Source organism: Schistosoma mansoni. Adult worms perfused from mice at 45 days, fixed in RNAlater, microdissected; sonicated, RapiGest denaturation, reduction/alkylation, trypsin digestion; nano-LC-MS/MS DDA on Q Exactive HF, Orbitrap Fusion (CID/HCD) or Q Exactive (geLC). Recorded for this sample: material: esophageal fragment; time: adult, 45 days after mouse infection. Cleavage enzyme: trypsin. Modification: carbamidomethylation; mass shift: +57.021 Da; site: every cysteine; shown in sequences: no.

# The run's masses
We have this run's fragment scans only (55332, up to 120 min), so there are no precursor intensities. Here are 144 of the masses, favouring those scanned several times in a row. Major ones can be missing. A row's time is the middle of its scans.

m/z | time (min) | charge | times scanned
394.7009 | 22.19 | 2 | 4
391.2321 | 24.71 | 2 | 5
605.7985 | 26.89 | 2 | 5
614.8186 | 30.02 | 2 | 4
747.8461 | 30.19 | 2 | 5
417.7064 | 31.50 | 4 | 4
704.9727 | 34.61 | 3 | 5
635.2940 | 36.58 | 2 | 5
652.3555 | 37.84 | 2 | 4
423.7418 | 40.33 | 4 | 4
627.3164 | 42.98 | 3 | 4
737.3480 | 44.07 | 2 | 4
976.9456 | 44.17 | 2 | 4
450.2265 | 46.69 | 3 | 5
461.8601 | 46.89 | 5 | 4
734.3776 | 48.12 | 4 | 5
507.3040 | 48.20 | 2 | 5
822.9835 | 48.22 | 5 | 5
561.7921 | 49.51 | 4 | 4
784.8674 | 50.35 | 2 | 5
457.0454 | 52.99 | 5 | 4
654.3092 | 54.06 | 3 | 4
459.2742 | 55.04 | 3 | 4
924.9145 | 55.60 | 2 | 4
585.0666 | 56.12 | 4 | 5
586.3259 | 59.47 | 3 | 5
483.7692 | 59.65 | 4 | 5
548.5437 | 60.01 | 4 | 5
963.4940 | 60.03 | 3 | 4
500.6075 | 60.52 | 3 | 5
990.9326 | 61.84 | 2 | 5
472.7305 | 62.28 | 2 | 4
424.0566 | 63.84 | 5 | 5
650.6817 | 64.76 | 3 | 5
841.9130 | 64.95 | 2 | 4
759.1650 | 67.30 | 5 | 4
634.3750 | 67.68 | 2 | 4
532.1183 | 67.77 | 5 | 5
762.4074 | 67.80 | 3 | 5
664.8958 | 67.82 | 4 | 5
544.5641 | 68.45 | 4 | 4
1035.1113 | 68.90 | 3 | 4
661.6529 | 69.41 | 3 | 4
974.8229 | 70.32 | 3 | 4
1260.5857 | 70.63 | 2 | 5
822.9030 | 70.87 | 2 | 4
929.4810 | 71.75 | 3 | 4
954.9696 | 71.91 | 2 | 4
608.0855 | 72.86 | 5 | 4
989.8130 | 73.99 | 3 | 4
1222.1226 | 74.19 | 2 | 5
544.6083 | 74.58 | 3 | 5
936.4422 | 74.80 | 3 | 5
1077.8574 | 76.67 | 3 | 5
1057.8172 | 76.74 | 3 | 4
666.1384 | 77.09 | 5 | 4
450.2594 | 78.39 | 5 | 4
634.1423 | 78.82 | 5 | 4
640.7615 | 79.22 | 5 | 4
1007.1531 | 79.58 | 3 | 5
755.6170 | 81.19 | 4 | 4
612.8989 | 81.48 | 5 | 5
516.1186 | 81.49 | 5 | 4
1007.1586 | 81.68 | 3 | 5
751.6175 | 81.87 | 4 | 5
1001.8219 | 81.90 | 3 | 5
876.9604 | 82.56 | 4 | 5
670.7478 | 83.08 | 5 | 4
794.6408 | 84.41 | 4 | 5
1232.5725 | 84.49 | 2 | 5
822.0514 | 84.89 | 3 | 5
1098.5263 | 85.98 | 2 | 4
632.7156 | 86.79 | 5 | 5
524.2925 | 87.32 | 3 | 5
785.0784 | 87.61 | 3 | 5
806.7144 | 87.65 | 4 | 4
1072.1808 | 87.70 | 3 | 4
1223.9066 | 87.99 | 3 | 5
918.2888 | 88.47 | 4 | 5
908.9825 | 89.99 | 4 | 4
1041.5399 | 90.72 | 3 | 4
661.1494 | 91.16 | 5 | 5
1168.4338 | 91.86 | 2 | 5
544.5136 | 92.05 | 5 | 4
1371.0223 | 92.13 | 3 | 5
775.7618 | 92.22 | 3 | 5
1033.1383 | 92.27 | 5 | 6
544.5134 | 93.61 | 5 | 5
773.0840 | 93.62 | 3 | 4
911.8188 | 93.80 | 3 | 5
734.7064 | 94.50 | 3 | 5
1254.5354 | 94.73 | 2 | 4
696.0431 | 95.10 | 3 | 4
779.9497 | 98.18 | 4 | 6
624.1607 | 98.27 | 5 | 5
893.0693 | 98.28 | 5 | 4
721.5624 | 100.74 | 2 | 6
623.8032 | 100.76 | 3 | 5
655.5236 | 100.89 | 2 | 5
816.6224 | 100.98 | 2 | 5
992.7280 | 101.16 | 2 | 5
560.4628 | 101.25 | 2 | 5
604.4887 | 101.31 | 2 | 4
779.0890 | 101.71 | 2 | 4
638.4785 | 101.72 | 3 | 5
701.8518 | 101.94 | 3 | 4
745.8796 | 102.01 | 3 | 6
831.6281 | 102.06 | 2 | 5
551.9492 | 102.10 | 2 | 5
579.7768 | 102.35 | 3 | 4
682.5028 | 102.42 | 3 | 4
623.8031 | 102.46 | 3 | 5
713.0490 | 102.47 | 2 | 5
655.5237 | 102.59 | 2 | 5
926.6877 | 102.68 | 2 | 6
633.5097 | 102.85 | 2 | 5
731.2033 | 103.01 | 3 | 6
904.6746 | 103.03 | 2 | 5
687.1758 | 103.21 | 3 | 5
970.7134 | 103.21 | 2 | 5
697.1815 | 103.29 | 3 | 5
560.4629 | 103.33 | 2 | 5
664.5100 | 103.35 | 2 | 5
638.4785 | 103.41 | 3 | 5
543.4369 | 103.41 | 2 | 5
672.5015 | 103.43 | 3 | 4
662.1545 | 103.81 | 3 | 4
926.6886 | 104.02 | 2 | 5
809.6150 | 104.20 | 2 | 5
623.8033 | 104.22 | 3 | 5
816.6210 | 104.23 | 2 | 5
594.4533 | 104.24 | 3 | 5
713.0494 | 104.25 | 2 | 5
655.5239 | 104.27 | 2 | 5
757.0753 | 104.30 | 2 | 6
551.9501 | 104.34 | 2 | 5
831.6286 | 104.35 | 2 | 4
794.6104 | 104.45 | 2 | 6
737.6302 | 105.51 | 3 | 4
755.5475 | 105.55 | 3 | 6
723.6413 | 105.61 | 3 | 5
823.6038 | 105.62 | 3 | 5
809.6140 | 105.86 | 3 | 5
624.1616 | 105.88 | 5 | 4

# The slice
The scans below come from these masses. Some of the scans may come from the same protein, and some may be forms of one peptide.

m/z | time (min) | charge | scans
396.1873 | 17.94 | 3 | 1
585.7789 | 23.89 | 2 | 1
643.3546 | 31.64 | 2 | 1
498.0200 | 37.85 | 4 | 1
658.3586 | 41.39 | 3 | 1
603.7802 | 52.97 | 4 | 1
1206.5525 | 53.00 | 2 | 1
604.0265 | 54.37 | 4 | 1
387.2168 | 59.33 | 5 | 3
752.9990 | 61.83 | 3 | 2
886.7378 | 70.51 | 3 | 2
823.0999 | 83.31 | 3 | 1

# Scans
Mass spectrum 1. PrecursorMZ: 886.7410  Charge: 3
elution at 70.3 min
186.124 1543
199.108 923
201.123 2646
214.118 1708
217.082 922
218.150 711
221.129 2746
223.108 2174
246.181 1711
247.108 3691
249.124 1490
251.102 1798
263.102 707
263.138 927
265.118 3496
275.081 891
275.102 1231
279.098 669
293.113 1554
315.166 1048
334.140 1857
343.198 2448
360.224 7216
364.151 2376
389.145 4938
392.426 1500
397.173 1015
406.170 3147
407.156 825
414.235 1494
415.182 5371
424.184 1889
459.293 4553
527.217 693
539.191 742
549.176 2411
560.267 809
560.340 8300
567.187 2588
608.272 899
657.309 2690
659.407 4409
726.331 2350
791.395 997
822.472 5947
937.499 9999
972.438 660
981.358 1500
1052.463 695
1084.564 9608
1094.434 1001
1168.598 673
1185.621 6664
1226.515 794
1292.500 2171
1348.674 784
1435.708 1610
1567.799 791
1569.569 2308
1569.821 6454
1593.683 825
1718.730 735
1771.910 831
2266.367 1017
Marked peaks: 246.181 = y2, 360.224 = y3, 459.293 = y4, 560.340 = y5, 659.407 = y6, 822.472 = y7, 937.499 = y8, 1084.564 = y9, 1185.621 = y10, 1348.674 = y11, 1435.708 = y12, 293.113 = b2, 407.156 = b3, 567.187 = b4, 981.358 = b8, 343.198 = y3-NH3, 1168.598 = y10-NH3, 275.102 = b2-H2O, 389.145 = b3-H2O, 549.176 = b4-H2O, 1292.500 = b11-H2O, 265.118 = a2, 539.191 = a4, 186.124 = internal VN-CO, 199.108 = internal PT, 201.123 = internal VT, 214.118 = internal VN, 217.082 = internal TD, 221.129 = internal TF-CO, 223.108 = internal SY-CO, 249.124 = internal TF, 251.102 = internal SY, 263.102 = internal FD, 263.138 = internal YV, 275.081 = internal NC, 279.098 = internal DY, 315.166 = internal TVN, 364.151 = internal TFD, 414.235 = internal VTVN, 415.182 = internal PTTD, 527.217 = internal YTFD, 657.309 = internal PTTDLE
Likeliest peptide: EYNCPTTDLESYTFDYVTVNVK
Estimated probability: 90%
Protein: 200-kDa GPI-anchored surface glycoprotein (A0A3Q0KCT5)

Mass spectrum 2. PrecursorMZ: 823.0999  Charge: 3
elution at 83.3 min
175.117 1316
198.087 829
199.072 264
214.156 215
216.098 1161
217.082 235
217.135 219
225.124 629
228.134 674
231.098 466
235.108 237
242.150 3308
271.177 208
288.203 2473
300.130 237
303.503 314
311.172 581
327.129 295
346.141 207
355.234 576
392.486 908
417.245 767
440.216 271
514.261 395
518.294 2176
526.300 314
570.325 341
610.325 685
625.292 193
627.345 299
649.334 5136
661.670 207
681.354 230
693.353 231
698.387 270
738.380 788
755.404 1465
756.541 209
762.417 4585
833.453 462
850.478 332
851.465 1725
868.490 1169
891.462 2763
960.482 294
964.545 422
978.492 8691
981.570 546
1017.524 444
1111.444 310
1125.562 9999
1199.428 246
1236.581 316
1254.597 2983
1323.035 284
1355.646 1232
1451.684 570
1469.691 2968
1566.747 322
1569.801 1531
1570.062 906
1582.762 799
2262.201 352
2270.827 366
Marked peaks: 175.117 = y1, 288.203 = y2, 417.245 = y3, 518.294 = y4, 242.150 = b2, 355.234 = b3, 570.325 = b5, 698.387 = b6, 755.404 = b7, 868.490 = b8, 981.570 = b9, 271.177 = y2-NH3, 225.124 = b2-NH3, 681.354 = b6-NH3, 738.380 = b7-NH3, 850.478 = b8-H2O, 851.465 = b8-NH3, 964.545 = b9-NH3, 214.156 = a2, 300.130 = internal NQG
Likeliest peptide: IQLTNQGIINTEFSEIM[Oxidation]TELR at M+1
Estimated probability: 85%
Protein: 200-kDa GPI-anchored surface glycoprotein (A0A3Q0KCT5)

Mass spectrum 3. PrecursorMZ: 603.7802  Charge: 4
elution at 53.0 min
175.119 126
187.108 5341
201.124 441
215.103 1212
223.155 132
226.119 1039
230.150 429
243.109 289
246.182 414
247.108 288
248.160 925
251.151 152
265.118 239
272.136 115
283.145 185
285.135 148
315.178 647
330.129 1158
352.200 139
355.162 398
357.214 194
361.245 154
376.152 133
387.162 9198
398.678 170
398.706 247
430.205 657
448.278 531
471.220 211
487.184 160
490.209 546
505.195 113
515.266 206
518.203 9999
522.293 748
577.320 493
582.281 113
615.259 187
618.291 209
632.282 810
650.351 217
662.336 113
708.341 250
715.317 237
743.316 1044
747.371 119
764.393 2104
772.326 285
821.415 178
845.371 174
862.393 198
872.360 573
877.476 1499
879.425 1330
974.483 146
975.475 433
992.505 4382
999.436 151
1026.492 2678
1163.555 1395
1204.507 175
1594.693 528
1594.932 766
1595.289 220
Marked peaks: 248.160 = y2, 361.245 = y3, 448.278 = y4, 577.320 = y5, 879.425 = y8, 1026.492 = y9, 1163.555 = y10, 582.281 = y10 2+, 272.136 = b2, 387.162 = b3, 518.203 = b4, 615.259 = b5, 743.316 = b6, 872.360 = b7, 230.150 = y2-H2O, 747.371 = y7-H2O, 862.393 = y8-NH3, 490.209 = a4, 715.317 = a6, 201.124 = internal SL, 223.155 = internal LH-CO, 226.119 = internal PQ, 247.108 = internal YT-H2O, 251.151 = internal LH, 265.118 = internal YT, 285.135 = internal HF, 352.200 = internal TLH, 355.162 = internal PQE, 515.266 = internal YTLH
Likeliest peptide: RDDMPQEYTLHFNGMESLTK
Estimated probability: 99%
Protein: 200-kDa GPI-anchored surface glycoprotein (A0A3Q0KCT5)
Probable second peptide in the scan: DVDLNQFEVK/2 at m/z 603.80, with 215.103 = b2, 246.182 = y2, 330.129 = b3, 522.293 = y4, 650.351 = y5, 764.393 = y6, 877.476 = y7, 992.505 = y8

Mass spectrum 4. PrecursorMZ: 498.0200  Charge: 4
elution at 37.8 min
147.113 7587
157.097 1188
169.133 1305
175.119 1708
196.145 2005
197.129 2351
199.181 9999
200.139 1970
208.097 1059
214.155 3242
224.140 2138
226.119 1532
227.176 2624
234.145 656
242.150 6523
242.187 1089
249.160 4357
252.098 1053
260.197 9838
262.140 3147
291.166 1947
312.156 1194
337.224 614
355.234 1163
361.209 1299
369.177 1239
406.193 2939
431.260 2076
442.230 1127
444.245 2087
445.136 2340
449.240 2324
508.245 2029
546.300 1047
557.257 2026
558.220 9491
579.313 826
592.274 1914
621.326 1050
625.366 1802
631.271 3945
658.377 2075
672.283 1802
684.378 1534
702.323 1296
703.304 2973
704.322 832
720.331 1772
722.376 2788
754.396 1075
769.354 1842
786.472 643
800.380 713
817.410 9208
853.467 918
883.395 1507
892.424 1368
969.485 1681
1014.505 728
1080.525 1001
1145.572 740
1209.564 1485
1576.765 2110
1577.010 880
Marked peaks: 147.113 = y1, 262.140 = y2, 361.209 = y3, 508.245 = y4, 621.326 = y5, 722.376 = y6, 1080.525 = y9, 1209.564 = y10, 242.150 = b2, 355.234 = b3, 444.245 = y4-CH4SO, 658.377 = y6-CH4SO, 786.472 = y7-CH4SO, 1145.572 = y10-CH4SO, 224.140 = b2-H2O, 337.224 = b3-H2O, 214.155 = a2, 442.230 = internal PSKE, 557.257 = internal PSKED, 672.283 = internal PSKEDD
Likeliest peptide: IQIIPSKEDDKTIM[Oxidation]VDK
Estimated probability: 99%
Protein: 200-kDa GPI-anchored surface glycoprotein (A0A3Q0KCT5)

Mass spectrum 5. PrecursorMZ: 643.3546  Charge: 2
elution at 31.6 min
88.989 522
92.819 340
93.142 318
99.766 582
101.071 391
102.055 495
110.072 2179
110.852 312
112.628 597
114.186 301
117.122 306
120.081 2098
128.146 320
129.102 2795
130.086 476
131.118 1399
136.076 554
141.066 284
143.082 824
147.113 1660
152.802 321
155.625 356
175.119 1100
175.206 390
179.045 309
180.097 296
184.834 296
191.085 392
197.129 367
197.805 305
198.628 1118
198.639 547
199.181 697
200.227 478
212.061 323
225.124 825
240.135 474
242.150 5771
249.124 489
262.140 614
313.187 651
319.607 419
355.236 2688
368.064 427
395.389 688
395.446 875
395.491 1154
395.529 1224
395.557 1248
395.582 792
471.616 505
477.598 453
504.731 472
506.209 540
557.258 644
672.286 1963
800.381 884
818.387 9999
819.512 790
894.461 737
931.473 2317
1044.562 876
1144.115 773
Compared with scan 4, this peptide measures about 703.36 Da lighter. Recurring here: scan 4's b2, b3, y1 and y2. Moved by the same mass: that scan's y10 to 506.209 (y4 here).
Marked peaks: 147.113 = y1, 262.140 = y2, 506.209 = y4, 818.387 = y7, 931.473 = y8, 1044.562 = y9, 242.150 = b2, 355.236 = b3, 129.102 = y1-H2O, 130.086 = y1-NH3, 800.381 = y7-H2O, 225.124 = b2-NH3, 313.187 = internal PSK, 557.258 = internal PSKED, 672.286 = internal PSKEDD, 101.071 = immonium Q, 102.055 = immonium E
Likeliest peptide: IQIIPSKEDDK
Estimated probability: 99%
Protein: 200-kDa GPI-anchored surface glycoprotein (A0A3Q0KCT5)

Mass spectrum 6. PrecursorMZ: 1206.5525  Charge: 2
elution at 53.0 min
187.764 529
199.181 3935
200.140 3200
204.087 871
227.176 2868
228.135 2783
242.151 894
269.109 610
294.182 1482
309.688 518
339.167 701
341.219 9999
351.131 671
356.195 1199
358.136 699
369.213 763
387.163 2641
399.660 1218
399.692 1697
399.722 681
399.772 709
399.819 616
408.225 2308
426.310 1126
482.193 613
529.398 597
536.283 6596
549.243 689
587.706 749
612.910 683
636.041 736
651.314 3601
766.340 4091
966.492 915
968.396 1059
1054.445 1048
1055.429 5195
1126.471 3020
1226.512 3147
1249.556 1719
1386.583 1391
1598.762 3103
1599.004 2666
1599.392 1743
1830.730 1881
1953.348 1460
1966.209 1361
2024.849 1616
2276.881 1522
Marked peaks: 294.182 = y2, 408.225 = y3, 536.283 = y5, 651.314 = y6, 766.340 = y7, 968.396 = y9, 1055.429 = y10, 1126.471 = y11, 227.176 = b2, 341.219 = b3, 199.181 = a2, 200.140 = internal IN-CO, 228.135 = internal IN, 242.151 = internal LQ, 356.195 = internal NLQ, 358.136 = internal QND
Likeliest peptide: IINLQNDCTLTASSDN[Deamidated]DGANFK
Estimated probability: 99%
Protein: 200-kDa GPI-anchored surface glycoprotein (A0A3Q0KCT5)

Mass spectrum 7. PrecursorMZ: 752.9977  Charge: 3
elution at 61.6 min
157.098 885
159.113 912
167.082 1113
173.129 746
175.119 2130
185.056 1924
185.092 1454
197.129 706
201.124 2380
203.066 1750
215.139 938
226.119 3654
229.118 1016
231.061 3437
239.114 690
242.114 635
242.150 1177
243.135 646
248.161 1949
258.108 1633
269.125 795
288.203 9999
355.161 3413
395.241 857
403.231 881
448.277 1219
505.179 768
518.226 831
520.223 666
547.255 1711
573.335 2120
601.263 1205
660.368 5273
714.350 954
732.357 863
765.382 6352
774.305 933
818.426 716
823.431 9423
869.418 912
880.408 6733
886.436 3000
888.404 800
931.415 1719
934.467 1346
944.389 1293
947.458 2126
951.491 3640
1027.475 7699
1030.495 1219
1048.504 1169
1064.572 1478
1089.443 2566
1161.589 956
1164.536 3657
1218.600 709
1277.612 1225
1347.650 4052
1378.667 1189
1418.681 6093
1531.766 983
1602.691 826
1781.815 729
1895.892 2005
Marked peaks: 248.161 = y2, 448.277 = y4, 765.382 = y7, 880.408 = y8, 1027.475 = y9, 1164.536 = y10, 1277.612 = y11, 1378.667 = y12, 1895.892 = y16, 231.061 = b2, 1781.815 = y15-NH3, 203.066 = a2, 355.161 = internal PQE, 518.226 = internal PQEY, 732.357 = internal PQEYTL
Likeliest peptide: DDMPQEYTLHFN[Deamidated]GMESLTK
Estimated probability: 99%
Protein: 200-kDa GPI-anchored surface glycoprotein (A0A3Q0KCT5)

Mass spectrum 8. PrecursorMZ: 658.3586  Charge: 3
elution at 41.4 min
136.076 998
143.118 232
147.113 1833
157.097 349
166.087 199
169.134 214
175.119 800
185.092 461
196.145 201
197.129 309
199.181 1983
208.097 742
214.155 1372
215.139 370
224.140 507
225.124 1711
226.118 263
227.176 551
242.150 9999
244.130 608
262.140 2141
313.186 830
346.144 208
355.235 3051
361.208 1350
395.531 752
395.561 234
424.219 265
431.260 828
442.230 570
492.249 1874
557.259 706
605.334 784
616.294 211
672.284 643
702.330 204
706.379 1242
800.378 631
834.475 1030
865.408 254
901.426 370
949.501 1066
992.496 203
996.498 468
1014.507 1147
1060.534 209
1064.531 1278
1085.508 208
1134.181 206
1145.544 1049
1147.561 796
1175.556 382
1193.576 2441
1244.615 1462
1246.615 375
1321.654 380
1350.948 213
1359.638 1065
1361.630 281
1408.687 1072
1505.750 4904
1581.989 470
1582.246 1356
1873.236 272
Relative to scan 4, this peptide measures about 16.00 Da lighter. Shared peaks include scan 4's b2, b3, y1, y2 and y3. Moved by the same mass: scan 4's y4 to 492.249, y5 to 605.334, y6 to 706.379, y9 to 1064.531, y10 to 1193.576.
Marked peaks: 147.113 = y1, 262.140 = y2, 361.208 = y3, 492.249 = y4, 605.334 = y5, 706.379 = y6, 834.475 = y7, 949.501 = y8, 1064.531 = y9, 1193.576 = y10, 1408.687 = y12, 1505.750 = y13, 242.150 = b2, 355.235 = b3, 244.130 = y2-H2O, 1175.556 = y10-H2O, 224.140 = b2-H2O, 225.124 = b2-NH3, 214.155 = a2, 157.097 = internal PS-CO, 185.092 = internal PS, 197.129 = internal TI-H2O, 199.181 = internal II-CO, 215.139 = internal TI, 227.176 = internal II, 313.186 = internal PSK, 346.144 = internal MVD, 442.230 = internal PSKE, 557.259 = internal PSKED, 672.284 = internal PSKEDD
Likeliest peptide: IQIIPSKEDDKTIMVDK
Estimated probability: 99%
Protein: 200-kDa GPI-anchored surface glycoprotein (A0A3Q0KCT5)

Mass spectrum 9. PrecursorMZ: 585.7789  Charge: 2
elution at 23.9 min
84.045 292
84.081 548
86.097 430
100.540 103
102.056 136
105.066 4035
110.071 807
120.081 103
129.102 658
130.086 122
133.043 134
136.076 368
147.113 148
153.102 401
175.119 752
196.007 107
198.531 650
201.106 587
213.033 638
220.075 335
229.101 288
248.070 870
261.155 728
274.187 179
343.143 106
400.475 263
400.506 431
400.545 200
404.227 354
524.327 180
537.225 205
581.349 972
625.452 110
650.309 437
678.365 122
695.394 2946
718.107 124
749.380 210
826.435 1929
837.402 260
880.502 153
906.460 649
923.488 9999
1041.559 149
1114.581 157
Marked peaks: 175.119 = y1, 274.187 = y2, 524.327 = y4, 581.349 = y5, 695.394 = y6, 826.435 = y7, 923.488 = y8, 248.070 = b2, 678.365 = y6-NH3, 906.460 = y8-NH3, 220.075 = a2, 201.106 = internal PM-CO, 229.101 = internal PM, 343.143 = internal PMN, 537.225 = internal PMNGH, 650.309 = internal PMNGHI, 86.097 = immonium L/I, 110.071 = immonium H, 133.043 = immonium C(cam)
Likeliest peptide: SCPMNGHIVR
Estimated probability: 99%
Protein: 200-kDa GPI-anchored surface glycoprotein (A0A3Q0KCT5)

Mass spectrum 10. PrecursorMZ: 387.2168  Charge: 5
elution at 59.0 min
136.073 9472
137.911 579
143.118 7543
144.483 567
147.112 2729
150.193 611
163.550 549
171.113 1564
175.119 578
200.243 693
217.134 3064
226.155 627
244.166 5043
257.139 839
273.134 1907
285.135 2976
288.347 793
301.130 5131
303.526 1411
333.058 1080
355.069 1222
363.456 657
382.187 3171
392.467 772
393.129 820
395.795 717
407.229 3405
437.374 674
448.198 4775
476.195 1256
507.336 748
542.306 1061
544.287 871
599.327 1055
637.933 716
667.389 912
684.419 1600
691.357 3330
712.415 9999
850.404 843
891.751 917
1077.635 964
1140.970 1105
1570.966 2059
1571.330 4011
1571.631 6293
Marked peaks: 147.112 = y1, 244.166 = y2, 407.229 = y3, 544.287 = y4, 691.357 = y5, 171.113 = b2, 712.415 = b6, 226.155 = y2-H2O, 143.118 = a2, 684.419 = a6, 257.139 = internal FH-CO, 273.134 = internal HY-CO, 285.135 = internal FH, 301.130 = internal HY, 382.187 = internal PFH, 448.198 = internal FHY, 542.306 = internal YKLH, 136.073 = immonium Y
Likeliest peptide: GLYKLHVYGLPFHYPK
Estimated probability: 90%
Protein: 200-kDa GPI-anchored surface glycoprotein (A0A3Q0KCT5)

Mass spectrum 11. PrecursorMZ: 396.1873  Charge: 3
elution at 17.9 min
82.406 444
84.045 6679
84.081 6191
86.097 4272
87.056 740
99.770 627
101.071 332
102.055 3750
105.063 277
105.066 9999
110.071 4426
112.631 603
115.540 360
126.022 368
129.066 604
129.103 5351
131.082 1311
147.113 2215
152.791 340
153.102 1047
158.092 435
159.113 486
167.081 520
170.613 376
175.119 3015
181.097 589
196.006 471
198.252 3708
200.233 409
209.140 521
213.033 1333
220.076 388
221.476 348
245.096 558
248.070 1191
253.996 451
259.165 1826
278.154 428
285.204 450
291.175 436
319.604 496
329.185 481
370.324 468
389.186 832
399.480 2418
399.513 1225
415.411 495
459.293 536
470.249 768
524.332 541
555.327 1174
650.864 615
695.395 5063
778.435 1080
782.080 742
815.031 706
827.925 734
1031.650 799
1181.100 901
Against scan 9, this peptide measures about 16.00 Da heavier. Recurring here: that scan's b2, y1, y4 and y6.
Marked peaks: 175.119 = y1, 524.332 = y4, 695.395 = y6, 470.249 = y8 2+, 248.070 = b2, 158.092 = y1-NH3, 778.435 = y7-CH4SO, 220.076 = a2, 86.097 = immonium L/I, 87.056 = immonium N, 110.071 = immonium H
Likeliest peptide: SCPM[Oxidation]NGHIVR
Estimated probability: 99%
Protein: 200-kDa GPI-anchored surface glycoprotein (A0A3Q0KCT5)

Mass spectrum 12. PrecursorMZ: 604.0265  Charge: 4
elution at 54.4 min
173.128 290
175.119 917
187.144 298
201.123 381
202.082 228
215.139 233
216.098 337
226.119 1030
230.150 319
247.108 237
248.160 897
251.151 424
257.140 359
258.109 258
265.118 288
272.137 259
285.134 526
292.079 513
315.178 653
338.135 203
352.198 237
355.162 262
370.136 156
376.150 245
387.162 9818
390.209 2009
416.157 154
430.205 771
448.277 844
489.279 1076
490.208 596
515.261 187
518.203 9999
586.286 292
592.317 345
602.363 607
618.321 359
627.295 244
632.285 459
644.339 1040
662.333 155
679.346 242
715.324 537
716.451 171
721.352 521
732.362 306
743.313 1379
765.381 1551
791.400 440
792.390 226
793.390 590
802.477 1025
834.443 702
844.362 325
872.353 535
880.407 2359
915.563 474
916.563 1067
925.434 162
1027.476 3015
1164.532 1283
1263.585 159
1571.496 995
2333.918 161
Against scan 3, this peptide measures about 0.99 Da heavier. The peaks in common include that scan's b2, b3, b4, b6, b7, y2 and y4. Shifted by that mass: scan 3's y8 to 880.407, y9 to 1027.476, y10 to 1164.532.
Marked peaks: 248.160 = y2, 448.277 = y4, 765.381 = y7, 880.407 = y8, 1027.476 = y9, 1164.532 = y10, 272.137 = b2, 387.162 = b3, 518.203 = b4, 743.313 = b6, 872.353 = b7, 230.150 = y2-H2O, 370.136 = b3-NH3, 844.362 = b14-H2O 2+, 490.208 = a4, 715.324 = a6, 173.128 = internal SL-CO, 187.144 = internal TL-CO, 201.123 = internal SL, 215.139 = internal TL, 226.119 = internal PQ, 247.108 = internal YT-H2O, 251.151 = internal LH, 257.140 = internal HF-CO, 258.109 = internal QE, 265.118 = internal YT, 285.134 = internal HF, 352.198 = internal TLH, 355.162 = internal PQE, 515.261 = internal YTLH
Likeliest peptide: RDDMPQEYTLHFN[Deamidated]GMESLTK
Estimated probability: 99%
Protein: 200-kDa GPI-anchored surface glycoprotein (A0A3Q0KCT5)

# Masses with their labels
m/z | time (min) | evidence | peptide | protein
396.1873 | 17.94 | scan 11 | SCPM[Oxidation]NGHIVR | 200-kDa GPI-anchored surface glycoprotein (A0A3Q0KCT5)
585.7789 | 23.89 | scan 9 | SCPMNGHIVR | 200-kDa GPI-anchored surface glycoprotein (A0A3Q0KCT5)
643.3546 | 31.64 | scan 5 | IQIIPSKEDDK | 200-kDa GPI-anchored surface glycoprotein (A0A3Q0KCT5)
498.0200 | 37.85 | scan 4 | IQIIPSKEDDKTIM[Oxidation]VDK | 200-kDa GPI-anchored surface glycoprotein (A0A3Q0KCT5)
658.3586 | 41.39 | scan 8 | IQIIPSKEDDKTIMVDK | 200-kDa GPI-anchored surface glycoprotein (A0A3Q0KCT5)
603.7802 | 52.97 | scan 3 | RDDMPQEYTLHFNGMESLTK | 200-kDa GPI-anchored surface glycoprotein (A0A3Q0KCT5)
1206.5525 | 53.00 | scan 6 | IINLQNDCTLTASSDN[Deamidated]DGANFK | 200-kDa GPI-anchored surface glycoprotein (A0A3Q0KCT5)
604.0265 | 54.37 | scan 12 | RDDMPQEYTLHFN[Deamidated]GMESLTK | 200-kDa GPI-anchored surface glycoprotein (A0A3Q0KCT5)
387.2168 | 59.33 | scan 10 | GLYKLHVYGLPFHYPK | 200-kDa GPI-anchored surface glycoprotein (A0A3Q0KCT5)
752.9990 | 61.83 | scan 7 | DDMPQEYTLHFN[Deamidated]GMESLTK | 200-kDa GPI-anchored surface glycoprotein (A0A3Q0KCT5)
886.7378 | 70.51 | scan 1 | EYNCPTTDLESYTFDYVTVNVK | 200-kDa GPI-anchored surface glycoprotein (A0A3Q0KCT5)
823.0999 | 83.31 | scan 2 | IQLTNQGIINTEFSEIM[Oxidation]TELR at M+1 | 200-kDa GPI-anchored surface glycoprotein (A0A3Q0KCT5)

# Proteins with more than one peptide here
- Scans 1, 2, 3, 4, 5, 6, 7, 8, 9, 10, 11 and 12: 9 peptides of 200-kDa GPI-anchored surface glycoprotein (A0A3Q0KCT5). These scans cover residues 248-344, 379-388 and 409-429 of its 1679 residues.